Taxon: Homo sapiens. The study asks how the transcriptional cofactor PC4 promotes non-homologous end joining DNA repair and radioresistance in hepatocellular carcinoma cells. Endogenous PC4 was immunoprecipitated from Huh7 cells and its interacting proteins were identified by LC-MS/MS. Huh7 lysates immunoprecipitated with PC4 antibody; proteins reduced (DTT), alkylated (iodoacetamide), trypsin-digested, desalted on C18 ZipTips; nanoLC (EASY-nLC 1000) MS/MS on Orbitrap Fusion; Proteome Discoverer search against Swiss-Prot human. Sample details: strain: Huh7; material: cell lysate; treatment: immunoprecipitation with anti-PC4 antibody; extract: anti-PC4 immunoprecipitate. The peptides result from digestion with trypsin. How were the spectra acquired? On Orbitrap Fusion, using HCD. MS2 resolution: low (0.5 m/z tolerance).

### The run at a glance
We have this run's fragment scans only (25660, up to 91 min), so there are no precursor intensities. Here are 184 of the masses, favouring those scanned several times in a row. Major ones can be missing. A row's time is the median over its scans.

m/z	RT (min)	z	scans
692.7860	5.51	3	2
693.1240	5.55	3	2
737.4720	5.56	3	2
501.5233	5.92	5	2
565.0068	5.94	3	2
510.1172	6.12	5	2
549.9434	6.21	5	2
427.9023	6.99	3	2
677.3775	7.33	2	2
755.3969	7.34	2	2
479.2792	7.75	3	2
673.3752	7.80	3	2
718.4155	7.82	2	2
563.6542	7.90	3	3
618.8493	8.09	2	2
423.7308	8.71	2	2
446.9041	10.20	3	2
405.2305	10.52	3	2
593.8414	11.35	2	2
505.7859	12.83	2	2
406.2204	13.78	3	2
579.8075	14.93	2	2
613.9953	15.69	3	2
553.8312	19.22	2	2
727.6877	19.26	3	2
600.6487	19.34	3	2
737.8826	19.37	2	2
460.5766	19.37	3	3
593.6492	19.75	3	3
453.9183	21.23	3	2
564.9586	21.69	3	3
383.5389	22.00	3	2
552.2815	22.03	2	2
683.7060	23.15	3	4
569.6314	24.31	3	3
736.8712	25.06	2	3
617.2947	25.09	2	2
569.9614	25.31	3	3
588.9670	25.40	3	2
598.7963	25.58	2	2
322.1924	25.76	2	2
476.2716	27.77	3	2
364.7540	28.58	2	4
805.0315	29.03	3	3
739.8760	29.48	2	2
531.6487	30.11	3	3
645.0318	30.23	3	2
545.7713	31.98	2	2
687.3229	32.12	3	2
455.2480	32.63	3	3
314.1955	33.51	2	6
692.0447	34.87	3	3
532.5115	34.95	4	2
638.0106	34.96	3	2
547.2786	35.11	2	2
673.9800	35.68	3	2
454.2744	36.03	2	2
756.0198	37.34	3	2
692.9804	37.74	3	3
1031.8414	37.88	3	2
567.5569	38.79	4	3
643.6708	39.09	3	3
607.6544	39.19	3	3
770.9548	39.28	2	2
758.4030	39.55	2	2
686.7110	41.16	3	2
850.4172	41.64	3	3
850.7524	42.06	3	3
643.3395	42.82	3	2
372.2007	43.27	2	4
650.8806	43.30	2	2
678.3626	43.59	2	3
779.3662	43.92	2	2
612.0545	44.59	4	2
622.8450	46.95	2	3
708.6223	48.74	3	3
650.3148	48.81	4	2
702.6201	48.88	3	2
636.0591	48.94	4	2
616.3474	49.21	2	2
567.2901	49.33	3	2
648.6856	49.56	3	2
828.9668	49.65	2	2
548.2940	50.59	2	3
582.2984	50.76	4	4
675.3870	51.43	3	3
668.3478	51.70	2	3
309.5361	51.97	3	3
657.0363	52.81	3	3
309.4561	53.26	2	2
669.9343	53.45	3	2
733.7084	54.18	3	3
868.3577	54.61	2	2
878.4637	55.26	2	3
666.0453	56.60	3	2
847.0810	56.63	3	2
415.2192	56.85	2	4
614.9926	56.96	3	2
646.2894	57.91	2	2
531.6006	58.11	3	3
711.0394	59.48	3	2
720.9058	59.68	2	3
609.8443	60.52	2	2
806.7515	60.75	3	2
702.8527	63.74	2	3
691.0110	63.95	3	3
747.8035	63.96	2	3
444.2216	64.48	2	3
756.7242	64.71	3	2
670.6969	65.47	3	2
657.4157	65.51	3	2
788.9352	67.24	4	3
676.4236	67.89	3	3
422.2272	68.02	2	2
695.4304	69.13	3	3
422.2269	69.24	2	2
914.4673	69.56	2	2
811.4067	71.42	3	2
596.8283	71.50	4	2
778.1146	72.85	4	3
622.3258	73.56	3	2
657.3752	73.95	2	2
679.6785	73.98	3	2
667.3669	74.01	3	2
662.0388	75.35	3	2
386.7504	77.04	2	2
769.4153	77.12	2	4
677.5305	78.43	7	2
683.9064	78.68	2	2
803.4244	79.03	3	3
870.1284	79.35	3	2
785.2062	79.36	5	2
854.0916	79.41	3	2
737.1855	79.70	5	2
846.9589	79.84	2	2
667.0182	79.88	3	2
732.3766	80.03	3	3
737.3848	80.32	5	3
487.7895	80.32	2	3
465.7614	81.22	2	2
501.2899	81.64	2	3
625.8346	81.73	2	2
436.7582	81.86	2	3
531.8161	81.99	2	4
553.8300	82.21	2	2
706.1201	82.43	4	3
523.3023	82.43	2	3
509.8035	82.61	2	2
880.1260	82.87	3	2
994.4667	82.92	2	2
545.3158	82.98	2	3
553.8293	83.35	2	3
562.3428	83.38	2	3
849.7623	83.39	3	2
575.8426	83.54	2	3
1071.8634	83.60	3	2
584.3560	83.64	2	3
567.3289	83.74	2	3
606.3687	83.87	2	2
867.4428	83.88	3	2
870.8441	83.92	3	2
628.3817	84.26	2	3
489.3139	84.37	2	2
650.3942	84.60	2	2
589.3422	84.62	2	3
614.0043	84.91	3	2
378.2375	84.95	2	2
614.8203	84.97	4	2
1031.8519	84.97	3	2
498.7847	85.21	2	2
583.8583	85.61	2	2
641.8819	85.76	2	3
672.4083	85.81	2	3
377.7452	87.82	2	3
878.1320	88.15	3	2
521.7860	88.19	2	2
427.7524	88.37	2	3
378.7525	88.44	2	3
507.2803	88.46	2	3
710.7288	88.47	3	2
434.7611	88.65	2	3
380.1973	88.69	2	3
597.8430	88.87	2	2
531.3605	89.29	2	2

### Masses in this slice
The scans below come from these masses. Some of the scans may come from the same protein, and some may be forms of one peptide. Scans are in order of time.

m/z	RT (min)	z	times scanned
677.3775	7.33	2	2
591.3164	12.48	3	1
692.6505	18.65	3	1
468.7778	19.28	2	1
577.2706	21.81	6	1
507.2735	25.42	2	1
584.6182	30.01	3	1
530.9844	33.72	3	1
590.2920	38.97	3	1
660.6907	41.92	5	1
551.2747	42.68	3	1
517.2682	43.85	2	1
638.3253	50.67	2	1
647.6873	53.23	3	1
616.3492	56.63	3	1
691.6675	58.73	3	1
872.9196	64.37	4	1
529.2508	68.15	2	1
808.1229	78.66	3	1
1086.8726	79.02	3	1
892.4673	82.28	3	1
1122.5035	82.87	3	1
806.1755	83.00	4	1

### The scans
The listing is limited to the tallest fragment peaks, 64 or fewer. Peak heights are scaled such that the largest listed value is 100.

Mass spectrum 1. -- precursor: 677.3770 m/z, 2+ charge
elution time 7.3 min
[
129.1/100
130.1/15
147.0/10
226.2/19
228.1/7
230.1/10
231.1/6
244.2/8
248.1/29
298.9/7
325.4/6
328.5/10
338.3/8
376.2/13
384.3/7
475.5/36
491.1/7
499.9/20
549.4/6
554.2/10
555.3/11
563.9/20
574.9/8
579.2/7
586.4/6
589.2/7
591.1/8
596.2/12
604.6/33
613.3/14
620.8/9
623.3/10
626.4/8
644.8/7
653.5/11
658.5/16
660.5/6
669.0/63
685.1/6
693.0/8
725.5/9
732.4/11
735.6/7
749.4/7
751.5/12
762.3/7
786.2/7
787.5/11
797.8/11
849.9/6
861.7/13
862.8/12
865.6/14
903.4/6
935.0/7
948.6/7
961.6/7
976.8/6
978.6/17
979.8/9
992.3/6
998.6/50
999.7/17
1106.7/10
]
Call: LNKHEENLKTK, confident
Matched peaks:
y1 147.0
y2 248.1
y3 376.2
y6 732.4
y7 861.7
y8 998.6
y8(2+) 499.9
y9(2+) 563.9
y10(2+) 620.8
b2 228.1
b6 751.5
b7 865.6
b8 978.6
b9 1106.7
b10(2+) 604.6
y1-H2O 129.1
y2-H2O 230.1
y5-NH3 586.4
b3-H2O 338.3
b4-H2O 475.5
b8-NH3 961.6
a3 328.5
y8 iso1 999.7

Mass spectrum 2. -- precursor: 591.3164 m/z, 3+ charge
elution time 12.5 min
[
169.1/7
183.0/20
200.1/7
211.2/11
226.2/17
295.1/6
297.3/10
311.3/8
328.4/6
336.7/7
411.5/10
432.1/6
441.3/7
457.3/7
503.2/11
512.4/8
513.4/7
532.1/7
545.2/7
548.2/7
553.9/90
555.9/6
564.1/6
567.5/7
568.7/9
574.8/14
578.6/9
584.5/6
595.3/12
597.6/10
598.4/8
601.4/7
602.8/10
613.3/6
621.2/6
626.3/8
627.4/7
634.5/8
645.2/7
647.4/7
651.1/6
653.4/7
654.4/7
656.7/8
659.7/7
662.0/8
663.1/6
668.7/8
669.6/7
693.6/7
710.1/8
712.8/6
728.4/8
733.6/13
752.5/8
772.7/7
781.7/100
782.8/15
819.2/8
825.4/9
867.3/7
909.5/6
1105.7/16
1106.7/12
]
Call: LPPSGSKPVAASTC[+57.0215]SGKK, fairly confident
Matched peaks:
y9 909.5
y11 1105.7
y16(2+) 781.7
b2 211.2
b11(2+) 503.2
b13(2+) 597.6
a2 183.0
y11 iso1 1106.7

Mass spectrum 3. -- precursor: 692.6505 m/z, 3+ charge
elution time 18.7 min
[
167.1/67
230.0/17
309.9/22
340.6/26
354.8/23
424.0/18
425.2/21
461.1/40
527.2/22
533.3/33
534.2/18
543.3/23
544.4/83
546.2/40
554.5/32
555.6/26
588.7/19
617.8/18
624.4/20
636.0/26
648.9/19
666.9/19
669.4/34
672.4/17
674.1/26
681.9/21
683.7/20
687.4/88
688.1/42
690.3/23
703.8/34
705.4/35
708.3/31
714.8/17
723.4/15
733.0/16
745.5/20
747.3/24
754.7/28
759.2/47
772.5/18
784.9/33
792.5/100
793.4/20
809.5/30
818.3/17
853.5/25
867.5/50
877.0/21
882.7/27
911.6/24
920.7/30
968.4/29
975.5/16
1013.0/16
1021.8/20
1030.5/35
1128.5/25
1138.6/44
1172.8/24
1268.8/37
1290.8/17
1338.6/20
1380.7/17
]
Call: NRLC[+57.0215]PPDDSTKSGDSAAER, confident
Matched peaks:
y5 533.3
y7 705.4
y8 792.5
y9 920.7
y9(2+) 461.1
y13 1338.6
b4 544.4
b7 853.5
b13(2+) 714.8
b14(2+) 772.5
b5-NH3 624.4
b10-H2O 1138.6
y8 iso1 793.4

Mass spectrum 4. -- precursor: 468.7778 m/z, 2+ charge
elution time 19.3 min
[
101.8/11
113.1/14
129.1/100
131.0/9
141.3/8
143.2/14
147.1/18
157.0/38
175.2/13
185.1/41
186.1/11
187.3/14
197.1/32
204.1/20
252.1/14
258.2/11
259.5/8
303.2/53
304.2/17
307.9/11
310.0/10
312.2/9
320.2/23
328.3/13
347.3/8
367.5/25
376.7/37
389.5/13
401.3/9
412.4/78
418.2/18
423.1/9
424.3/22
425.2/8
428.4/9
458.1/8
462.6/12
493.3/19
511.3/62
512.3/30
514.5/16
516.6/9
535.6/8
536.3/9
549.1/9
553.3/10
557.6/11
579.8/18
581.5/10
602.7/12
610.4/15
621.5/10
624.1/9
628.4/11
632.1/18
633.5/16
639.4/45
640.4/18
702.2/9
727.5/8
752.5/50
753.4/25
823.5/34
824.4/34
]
Call: IALKSGYGK, confident
Matched peaks:
y1 147.1
y2 204.1
y4 424.3
y5 511.3
y6 639.4
y6(2+) 320.2
y7 752.5
y7(2+) 376.7
y8 823.5
y8(2+) 412.4
b2 185.1
y1-H2O 129.1
y5-H2O 493.3
b6-NH3 553.3
y4 iso1 425.2
y6 iso1 640.4
y7 iso1 753.4

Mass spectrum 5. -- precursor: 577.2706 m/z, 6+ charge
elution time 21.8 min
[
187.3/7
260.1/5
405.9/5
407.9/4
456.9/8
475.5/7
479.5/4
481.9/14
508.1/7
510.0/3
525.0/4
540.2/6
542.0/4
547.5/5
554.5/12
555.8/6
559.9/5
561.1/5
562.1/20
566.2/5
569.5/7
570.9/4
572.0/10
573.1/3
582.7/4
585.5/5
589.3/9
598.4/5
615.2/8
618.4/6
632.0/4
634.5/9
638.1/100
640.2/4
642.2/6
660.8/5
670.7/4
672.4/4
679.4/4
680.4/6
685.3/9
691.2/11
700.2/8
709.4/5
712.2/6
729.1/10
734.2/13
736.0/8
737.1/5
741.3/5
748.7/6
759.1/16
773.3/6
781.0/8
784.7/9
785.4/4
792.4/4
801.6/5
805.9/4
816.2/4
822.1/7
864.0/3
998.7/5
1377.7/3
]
Call: unidentified

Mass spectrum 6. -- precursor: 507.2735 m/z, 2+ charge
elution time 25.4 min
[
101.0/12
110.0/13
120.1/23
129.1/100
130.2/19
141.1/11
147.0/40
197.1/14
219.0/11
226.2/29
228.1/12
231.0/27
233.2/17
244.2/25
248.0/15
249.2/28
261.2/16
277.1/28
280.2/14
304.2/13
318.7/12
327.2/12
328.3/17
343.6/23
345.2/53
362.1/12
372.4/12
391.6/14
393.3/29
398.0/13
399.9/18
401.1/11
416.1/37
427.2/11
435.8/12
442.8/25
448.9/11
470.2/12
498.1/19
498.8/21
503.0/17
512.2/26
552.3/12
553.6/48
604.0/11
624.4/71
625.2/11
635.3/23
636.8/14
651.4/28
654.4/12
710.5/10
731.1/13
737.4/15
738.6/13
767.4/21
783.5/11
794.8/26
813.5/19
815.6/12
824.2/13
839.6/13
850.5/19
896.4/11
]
Call: EFLAHAPTK, confident
Matched peaks:
y1 147.0
y2 248.0
y3 345.2
y4 416.1
y5 553.6
y6 624.4
y7 737.4
y8(2+) 442.8
b2 277.1
y1-H2O 129.1
y3-H2O 327.2
b6-H2O 651.4
a2 249.2
a3 362.1
immonium H 110.0
immonium F 120.1
y6 iso1 625.2

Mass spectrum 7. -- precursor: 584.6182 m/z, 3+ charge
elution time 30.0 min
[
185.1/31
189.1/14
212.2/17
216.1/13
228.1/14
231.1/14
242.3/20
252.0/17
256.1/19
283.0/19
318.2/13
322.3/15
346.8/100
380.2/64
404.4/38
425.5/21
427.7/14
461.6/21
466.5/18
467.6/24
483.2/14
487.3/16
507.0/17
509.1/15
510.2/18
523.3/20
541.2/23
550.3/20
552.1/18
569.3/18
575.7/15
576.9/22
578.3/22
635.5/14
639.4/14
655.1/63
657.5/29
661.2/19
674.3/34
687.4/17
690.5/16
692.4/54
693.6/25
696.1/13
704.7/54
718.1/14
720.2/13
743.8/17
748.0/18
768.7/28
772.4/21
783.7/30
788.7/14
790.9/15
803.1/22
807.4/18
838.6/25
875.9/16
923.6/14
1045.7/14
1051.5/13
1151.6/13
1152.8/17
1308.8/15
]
Call: DTKVGTIDDDPEYRK, confident
Matched peaks:
y3 466.5
y5 692.4
y6 807.4
y6(2+) 404.4
y9(2+) 575.7
y11 1308.8
y11(2+) 655.1
y12(2+) 704.7
y13(2+) 768.7
y4-NH3 578.3
y5-H2O 674.3
b5-H2O 483.2
a2 189.1
y8(3+) or y5(2+) 346.8
y5 iso1 693.6

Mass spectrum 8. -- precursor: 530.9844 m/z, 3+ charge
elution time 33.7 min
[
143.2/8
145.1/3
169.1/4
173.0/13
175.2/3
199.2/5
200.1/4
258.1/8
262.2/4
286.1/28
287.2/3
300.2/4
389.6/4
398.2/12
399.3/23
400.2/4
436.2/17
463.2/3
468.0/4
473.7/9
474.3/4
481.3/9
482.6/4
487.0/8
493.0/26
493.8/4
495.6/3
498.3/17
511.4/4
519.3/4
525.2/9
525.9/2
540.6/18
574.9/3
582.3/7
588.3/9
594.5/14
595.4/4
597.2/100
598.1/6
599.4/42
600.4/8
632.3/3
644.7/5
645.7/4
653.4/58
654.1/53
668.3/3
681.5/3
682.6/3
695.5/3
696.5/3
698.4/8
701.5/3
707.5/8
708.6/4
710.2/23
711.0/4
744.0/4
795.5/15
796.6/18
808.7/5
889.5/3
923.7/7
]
Call: DGLIIRKPVTVHSR, confident
Matched peaks:
y1 175.2
y2 262.2
y4 498.3
y5 599.4
y5(2+) 300.2
y6 698.4
y7 795.5
y7(2+) 398.2
y8 923.7
y9(2+) 540.6
y11(2+) 653.4
y11(3+) 436.2
y12(2+) 710.2
y13(3+) 493.0
b2 173.0
b3 286.1
b7 796.6
y4-NH3 481.3
a2 145.1
a3 258.1
y3 or b4 399.3
y10(2+) or b11(2+) 597.2
p-H2O(3+) 525.2
y5 iso1 600.4

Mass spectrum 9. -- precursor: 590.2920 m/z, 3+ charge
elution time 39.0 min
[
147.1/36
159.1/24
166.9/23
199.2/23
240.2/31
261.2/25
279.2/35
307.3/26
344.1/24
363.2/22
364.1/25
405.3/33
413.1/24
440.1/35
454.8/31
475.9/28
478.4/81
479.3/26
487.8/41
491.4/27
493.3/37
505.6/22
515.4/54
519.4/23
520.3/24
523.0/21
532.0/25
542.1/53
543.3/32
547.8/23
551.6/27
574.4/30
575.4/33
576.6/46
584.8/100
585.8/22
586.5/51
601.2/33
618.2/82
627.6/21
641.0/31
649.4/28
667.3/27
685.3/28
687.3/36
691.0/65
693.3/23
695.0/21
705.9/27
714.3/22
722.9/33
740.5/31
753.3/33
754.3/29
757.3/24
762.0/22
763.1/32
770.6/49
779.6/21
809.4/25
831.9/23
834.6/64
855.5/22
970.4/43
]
Call: TGDKEC[+57.0215]PFFIKGNQK, confident
Matched peaks:
y1 147.1
y5 574.4
y6 687.3
y6(2+) 344.1
y8(2+) 491.4
b2 159.1
b12(2+) 691.0
y14(2+) or y7 834.6

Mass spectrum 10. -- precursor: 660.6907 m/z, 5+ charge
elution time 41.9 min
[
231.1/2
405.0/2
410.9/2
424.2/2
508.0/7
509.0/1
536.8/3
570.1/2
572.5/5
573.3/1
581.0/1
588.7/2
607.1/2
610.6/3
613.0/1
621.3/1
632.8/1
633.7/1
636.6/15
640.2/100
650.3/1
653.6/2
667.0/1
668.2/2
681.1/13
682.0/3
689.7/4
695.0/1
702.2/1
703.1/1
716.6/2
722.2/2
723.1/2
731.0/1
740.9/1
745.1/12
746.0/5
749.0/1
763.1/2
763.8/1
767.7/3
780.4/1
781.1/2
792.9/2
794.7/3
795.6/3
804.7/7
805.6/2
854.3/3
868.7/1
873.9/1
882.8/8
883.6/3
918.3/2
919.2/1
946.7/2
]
Call: no confident match

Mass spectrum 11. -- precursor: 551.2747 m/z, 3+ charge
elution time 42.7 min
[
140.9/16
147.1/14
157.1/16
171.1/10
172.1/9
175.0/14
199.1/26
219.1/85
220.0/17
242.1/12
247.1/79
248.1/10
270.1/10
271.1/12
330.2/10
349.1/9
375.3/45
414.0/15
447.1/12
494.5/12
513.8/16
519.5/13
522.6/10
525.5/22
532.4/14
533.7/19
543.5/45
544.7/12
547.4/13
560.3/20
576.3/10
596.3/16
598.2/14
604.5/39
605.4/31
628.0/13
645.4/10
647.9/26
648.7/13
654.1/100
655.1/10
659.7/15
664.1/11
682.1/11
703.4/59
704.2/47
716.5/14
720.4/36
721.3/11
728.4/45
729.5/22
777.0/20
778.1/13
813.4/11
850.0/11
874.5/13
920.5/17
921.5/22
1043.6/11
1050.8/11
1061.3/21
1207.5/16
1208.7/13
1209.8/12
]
Call: VFVVGTEAEAC[+57.0215]REGK, confident
Matched peaks:
y1 147.1
y6 720.4
y8 920.5
y9(2+) 525.5
y11 1207.5
y11(2+) 604.5
y12(2+) 654.1
y13(2+) 703.4
y14(2+) 777.0
b2 247.1
a2 219.1
y6 iso1 721.3
y11 iso1 1208.7

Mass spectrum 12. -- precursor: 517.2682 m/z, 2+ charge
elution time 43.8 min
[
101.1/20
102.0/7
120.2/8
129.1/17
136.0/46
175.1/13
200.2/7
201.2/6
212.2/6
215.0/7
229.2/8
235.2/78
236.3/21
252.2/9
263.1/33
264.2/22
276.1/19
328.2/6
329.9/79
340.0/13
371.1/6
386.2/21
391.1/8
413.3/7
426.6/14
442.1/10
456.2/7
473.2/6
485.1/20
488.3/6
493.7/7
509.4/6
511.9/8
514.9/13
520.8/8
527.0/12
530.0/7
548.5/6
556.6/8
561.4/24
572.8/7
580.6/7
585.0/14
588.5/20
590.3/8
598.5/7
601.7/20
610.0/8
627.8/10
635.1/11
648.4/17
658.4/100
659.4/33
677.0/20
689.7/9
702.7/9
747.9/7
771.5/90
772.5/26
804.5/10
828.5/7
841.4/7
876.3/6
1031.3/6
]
Call: YVLPDEAAR, fairly confident
Matched peaks:
y1 175.1
y5 561.4
y6 658.4
y6(2+) 329.9
y7 771.5
y7(2+) 386.2
b2 263.1
b4 473.2
b5 588.5
y2-NH3 229.2
b8-H2O 841.4
a2 235.2
y6 iso1 659.4
y7 iso1 772.5

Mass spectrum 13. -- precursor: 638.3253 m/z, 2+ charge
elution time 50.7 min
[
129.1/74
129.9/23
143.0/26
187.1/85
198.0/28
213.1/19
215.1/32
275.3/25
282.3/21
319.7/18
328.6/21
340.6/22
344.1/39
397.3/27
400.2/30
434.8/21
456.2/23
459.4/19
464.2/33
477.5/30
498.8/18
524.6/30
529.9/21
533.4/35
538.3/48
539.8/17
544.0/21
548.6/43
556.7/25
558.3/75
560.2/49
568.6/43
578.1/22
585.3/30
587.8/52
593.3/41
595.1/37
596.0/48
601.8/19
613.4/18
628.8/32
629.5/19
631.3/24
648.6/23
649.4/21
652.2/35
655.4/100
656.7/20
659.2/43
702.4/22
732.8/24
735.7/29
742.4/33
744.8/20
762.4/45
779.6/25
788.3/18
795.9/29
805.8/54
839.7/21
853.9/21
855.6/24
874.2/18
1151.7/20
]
Call: none found

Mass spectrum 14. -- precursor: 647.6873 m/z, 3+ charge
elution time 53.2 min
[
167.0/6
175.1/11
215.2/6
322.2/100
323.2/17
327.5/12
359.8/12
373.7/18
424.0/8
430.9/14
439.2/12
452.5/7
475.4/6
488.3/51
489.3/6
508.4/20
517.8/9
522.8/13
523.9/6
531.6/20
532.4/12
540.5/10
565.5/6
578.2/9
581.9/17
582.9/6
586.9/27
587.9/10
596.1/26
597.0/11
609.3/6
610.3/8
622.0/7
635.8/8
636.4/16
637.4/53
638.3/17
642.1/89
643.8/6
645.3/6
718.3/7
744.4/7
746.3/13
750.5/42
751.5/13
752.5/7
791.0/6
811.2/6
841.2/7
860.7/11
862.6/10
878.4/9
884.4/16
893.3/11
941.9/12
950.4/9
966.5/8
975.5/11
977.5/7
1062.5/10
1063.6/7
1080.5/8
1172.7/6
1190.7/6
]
Call: RLGGLRPESPESLTSVSR, confident
Matched peaks:
y1 175.1
y8 878.4
y9 975.5
y9(2+) 488.3
y10 1062.5
y17(2+) 893.3
b7 750.5
b9 966.5
b15(2+) 791.0
y10-H2O(2+) 522.8
y12-H2O(2+) 635.8
b8-NH3 862.6
b6-NH3 or y12-NH3(2+) 636.4
b7 iso1 751.5

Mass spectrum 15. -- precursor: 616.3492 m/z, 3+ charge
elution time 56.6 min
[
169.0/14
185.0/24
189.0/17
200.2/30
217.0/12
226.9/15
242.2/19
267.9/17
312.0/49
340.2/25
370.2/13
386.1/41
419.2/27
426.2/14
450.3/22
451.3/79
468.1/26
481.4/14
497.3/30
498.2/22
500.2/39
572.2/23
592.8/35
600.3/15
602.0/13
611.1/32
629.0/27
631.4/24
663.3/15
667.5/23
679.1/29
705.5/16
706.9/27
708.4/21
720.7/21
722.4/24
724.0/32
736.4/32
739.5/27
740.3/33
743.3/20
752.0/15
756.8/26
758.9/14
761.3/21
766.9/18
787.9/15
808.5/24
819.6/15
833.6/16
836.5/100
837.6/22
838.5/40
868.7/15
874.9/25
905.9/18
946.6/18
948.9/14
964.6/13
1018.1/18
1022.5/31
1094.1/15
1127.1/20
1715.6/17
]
Call: DTLALLQKQPPQQPAAK, confident
Matched peaks:
y4 386.1
y7 739.5
y7(2+) 370.2
y8 836.5
y8(2+) 419.2
y9 964.6
y11(2+) 611.1
y13(2+) 724.0
b2 217.0
y2-H2O 200.2
b3-H2O 312.0
a2 189.0
y12(2+) or b12(2+) 667.5
y7-NH3 or b13-H2O(2+) 722.4
y8 iso1 837.6

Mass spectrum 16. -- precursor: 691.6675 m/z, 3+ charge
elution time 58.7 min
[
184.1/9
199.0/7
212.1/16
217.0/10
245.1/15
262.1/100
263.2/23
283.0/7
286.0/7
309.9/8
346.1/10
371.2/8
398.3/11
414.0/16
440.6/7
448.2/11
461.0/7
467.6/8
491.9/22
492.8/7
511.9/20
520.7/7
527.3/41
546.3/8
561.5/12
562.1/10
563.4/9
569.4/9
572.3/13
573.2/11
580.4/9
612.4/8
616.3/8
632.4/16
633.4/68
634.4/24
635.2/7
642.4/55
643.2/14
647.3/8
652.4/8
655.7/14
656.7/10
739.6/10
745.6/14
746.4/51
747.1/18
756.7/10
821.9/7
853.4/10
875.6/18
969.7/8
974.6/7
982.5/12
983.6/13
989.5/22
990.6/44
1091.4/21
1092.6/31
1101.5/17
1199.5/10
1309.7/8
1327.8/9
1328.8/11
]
Call: KVWLDPNETN[+0.9840]EIANAN[+0.9840]SR, fairly confident
Matched peaks:
y2 262.1
y4 448.2
y5 562.1
y6 633.4
y7 746.4
y8 875.6
y9 990.6
y10 1091.4
y10(2+) 546.3
b4 527.3
b5 642.4
b6 739.6
b7 853.4
b8 982.5
b8(2+) 491.9
b11 1327.8
b13(2+) 756.7
y2-NH3 245.1
y6-NH3 616.3
b11-H2O 1309.7
y6 iso1 634.4
b5 iso1 643.2

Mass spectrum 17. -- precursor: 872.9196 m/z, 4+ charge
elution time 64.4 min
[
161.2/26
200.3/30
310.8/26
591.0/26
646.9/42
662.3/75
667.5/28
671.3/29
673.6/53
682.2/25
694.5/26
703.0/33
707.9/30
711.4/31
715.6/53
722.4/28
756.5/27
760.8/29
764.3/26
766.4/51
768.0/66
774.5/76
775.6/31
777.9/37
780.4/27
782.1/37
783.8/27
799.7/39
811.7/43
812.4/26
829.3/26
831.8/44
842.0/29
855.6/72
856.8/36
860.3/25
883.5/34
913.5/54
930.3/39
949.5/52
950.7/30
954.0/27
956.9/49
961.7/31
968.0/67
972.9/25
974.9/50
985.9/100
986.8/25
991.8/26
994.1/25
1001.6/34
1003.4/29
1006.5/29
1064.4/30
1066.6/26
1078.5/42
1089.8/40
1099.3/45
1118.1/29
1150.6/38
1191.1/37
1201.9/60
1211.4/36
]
Call: unidentified

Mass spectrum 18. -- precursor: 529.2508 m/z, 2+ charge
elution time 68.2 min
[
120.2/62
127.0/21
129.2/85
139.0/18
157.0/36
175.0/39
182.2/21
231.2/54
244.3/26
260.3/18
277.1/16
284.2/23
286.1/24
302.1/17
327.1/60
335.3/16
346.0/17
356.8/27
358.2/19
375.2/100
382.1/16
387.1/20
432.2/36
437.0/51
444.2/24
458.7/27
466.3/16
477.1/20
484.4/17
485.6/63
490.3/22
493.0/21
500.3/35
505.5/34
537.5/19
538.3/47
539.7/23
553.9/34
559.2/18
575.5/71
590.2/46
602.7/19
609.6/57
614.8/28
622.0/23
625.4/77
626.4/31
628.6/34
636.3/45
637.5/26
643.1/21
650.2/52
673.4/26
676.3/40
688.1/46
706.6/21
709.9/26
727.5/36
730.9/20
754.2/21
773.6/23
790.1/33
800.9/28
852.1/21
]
Call: no confident match

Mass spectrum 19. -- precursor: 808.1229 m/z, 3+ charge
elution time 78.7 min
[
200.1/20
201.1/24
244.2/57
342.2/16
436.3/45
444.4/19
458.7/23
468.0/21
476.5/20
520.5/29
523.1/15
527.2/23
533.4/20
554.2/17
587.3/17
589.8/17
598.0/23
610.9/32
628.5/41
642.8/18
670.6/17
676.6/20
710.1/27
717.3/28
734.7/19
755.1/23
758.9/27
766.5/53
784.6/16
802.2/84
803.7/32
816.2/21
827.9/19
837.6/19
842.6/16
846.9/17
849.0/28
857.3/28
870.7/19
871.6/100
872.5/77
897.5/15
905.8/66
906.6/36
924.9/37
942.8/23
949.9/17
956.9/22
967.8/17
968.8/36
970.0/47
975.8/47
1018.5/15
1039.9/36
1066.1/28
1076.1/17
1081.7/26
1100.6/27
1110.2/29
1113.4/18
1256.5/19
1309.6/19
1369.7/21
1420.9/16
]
Call: AEATLKLLQAQGVEVPSKDSLPK, fairly confident
Matched peaks:
y2 244.2
y4 444.4
y8 871.6
y8(2+) 436.3
y12(2+) 628.5
y20(2+) 1076.1
b2 201.1
b9 968.8
b10 1039.9
b10(2+) 520.5
b16-H2O(2+) 816.2
p-H2O(3+) 802.2

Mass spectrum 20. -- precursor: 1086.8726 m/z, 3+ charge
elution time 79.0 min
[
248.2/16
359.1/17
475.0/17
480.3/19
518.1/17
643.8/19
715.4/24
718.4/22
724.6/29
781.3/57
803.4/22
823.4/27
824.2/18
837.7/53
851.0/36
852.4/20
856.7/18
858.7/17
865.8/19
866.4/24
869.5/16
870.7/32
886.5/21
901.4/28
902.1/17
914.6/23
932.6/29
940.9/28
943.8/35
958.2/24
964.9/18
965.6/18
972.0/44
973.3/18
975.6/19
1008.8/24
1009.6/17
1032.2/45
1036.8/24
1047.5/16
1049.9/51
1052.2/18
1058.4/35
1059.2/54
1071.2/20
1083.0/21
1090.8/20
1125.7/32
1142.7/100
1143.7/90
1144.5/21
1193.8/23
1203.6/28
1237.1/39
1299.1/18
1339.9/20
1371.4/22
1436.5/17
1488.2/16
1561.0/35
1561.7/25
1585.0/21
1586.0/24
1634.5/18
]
Call: HTHVQDGEAGGITQQ[+0.9840]IGATNVPLEAINEQTK picked at isotope +1, tentative; alternatively HTHVQDGEAGGITQ[+0.9840]QIGATNVPLEAINEQTK picked at isotope +1, tentative
Matched peaks (top candidate):
y2 248.2
y7 803.4
y8 932.6
y10 1142.7
y15 1585.0
y30(2+) 1561.0
b6 718.4
b9 975.6
b15(2+) 781.3
b16(2+) 837.7
b17(2+) 865.8
b18(2+) 901.4
b21(2+) 1058.4
y6-NH3 715.4
y10-NH3 1125.7
b8-H2O 886.5
y10 iso1 1143.7
y15 iso1 1586.0

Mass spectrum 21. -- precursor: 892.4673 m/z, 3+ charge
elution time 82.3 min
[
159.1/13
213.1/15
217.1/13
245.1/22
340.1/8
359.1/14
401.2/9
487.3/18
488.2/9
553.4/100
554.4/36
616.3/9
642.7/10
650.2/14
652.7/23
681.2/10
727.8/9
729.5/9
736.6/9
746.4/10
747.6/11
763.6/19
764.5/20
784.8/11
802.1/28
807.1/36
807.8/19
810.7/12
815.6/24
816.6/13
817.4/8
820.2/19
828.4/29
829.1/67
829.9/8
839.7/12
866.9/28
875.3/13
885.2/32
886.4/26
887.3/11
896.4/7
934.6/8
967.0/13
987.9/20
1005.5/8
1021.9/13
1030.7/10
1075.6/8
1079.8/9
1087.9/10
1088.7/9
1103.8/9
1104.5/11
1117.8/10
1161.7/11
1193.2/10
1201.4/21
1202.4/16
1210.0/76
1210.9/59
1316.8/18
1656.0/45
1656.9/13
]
Call: SAVPFNQYLPNKSNQTAYVPAPLR, confident
Matched peaks:
y5 553.4
y6 652.7
y7 815.6
y12 1316.8
y15 1656.0
y15(2+) 828.4
y16(2+) 885.2
y17(2+) 967.0
y18(2+) 1030.7
y19(2+) 1087.9
y21(2+) 1210.0
y21(3+) 807.1
b2 159.1
b6 616.3
b10 1117.8
y8 or b16-H2O(2+) 886.4
y5 iso1 554.4
y7 iso1 816.6
y15 iso1 1656.9

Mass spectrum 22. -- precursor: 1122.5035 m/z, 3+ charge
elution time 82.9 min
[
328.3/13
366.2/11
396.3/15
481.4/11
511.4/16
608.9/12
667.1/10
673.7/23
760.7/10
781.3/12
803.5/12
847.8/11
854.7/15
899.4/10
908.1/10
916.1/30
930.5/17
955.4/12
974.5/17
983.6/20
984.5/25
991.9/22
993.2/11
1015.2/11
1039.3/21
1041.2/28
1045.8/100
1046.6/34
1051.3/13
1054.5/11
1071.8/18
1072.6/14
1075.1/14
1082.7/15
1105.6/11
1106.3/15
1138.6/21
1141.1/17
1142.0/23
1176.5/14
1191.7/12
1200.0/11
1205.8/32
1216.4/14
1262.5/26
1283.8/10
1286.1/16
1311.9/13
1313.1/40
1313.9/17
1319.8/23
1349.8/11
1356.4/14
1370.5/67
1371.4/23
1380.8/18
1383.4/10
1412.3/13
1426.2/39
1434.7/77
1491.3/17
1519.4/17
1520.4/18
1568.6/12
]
Call: GSSPGIQDTLEAEDGAFETDEAPEDRILSC[+57.0215]R, fairly confident
Matched peaks:
y10 1216.4
y10(2+) 608.9
y16(2+) 955.4
y17(2+) 983.6
y18(2+) 1041.2
y19(2+) 1105.6
y20(2+) 1141.1
y21(2+) 1205.8
y22(2+) 1262.5
y23(2+) 1313.1
y24(2+) 1370.5
y27(2+) 1519.4
y28(3+) 1045.8
b12-H2O 1138.6

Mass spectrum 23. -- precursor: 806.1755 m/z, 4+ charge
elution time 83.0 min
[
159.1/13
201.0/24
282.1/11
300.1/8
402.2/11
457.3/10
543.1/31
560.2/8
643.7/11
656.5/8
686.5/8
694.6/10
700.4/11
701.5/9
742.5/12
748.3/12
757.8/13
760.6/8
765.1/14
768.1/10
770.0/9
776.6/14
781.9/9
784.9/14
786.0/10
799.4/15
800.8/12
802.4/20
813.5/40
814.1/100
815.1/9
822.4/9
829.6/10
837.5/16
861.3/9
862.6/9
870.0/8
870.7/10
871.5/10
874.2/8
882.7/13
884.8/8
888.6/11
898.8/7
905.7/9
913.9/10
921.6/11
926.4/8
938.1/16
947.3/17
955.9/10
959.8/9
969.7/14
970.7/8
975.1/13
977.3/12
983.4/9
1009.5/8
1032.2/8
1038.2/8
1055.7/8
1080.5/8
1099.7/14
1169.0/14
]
Call: EAVEASKPKDVDLTLPGWGEWGGVGLKPSAK, fairly confident
Matched peaks:
y4 402.2
y7 700.4
y8 799.4
y10(2+) 457.3
y11 1099.7
y15(2+) 765.1
y16(2+) 813.5
y16(3+) 543.1
y17(2+) 870.0
y19(2+) 977.3
y28(3+) 975.1
b2 201.0
b3 300.1
b10 1055.7
b14(2+) 742.5
b3-H2O 282.1
immonium W 159.1

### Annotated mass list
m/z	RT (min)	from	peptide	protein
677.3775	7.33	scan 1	LNKHEENLKTK	RPL35
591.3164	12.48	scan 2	LPPSGSKPVAASTC[+57.0215]SGKK	PRC1
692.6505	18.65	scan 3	NRLC[+57.0215]PPDDSTKSGDSAAER	UPF3B
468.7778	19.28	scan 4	IALKSGYGK	FRG1
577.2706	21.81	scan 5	unknown	-
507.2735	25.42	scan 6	EFLAHAPTK	RP9
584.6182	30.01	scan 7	DTKVGTIDDDPEYRK	UPF3B
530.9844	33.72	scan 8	DGLIIRKPVTVHSR	RPL19
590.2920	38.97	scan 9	TGDKEC[+57.0215]PFFIKGNQK	RP9
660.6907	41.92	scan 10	unknown	-
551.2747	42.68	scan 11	VFVVGTEAEAC[+57.0215]REGK	SCAF1
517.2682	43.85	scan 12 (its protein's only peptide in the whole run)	YVLPDEAAR	DUSP5 (rests on one peptide)
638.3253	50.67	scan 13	unknown	-
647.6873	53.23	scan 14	RLGGLRPESPESLTSVSR	CCDC86
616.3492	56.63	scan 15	DTLALLQKQPPQQPAAK	CCDC86
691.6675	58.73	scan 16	KVWLDPNETN[+0.9840]EIANAN[+0.9840]SR	RPL19
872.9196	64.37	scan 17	unknown	-
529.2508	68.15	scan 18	unknown	-
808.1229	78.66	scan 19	AEATLKLLQAQGVEVPSKDSLPK	EIF5B
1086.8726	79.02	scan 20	HTHVQDGEAGGITQQ[+0.9840]IGATNVPLEAINEQTK picked at isotope +1 (uncertain)	EIF5B
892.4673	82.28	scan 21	SAVPFNQYLPNKSNQTAYVPAPLR	LIMCH1
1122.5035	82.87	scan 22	GSSPGIQDTLEAEDGAFETDEAPEDRILSC[+57.0215]R	WDR3
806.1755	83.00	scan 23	EAVEASKPKDVDLTLPGWGEWGGVGLKPSAK	UTP14A (or a close relative)

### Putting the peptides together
- Scans 3 and 7: 2 peptides of Regulator of nonsense transcripts 3B (UPF3B, Q9BZI7). These scans cover residues 148-162 and 450-468 of its 483 residues.
- Scans 6 and 9: 2 peptides of Retinitis pigmentosa 9 protein (RP9, Q8TA86). These scans cover residues 82-90 and 115-129 of its 221 residues.
- Scans 8 and 16: 2 peptides of Large ribosomal subunit protein eL19 (RPL19, P84098). These scans cover residues 21-38 and 47-60 of its 196 residues.
- Scans 14 and 15: 2 peptides of Coiled-coil domain-containing protein 86 (CCDC86, Q9H6F5). These scans cover residues 10-27 and 343-359 of its 360 residues.
- Scans 19 and 20: 2 peptides of Eukaryotic translation initiation factor 5B (EIF5B, O60841). These scans cover residues 419-441 and 653-683 of its 1220 residues.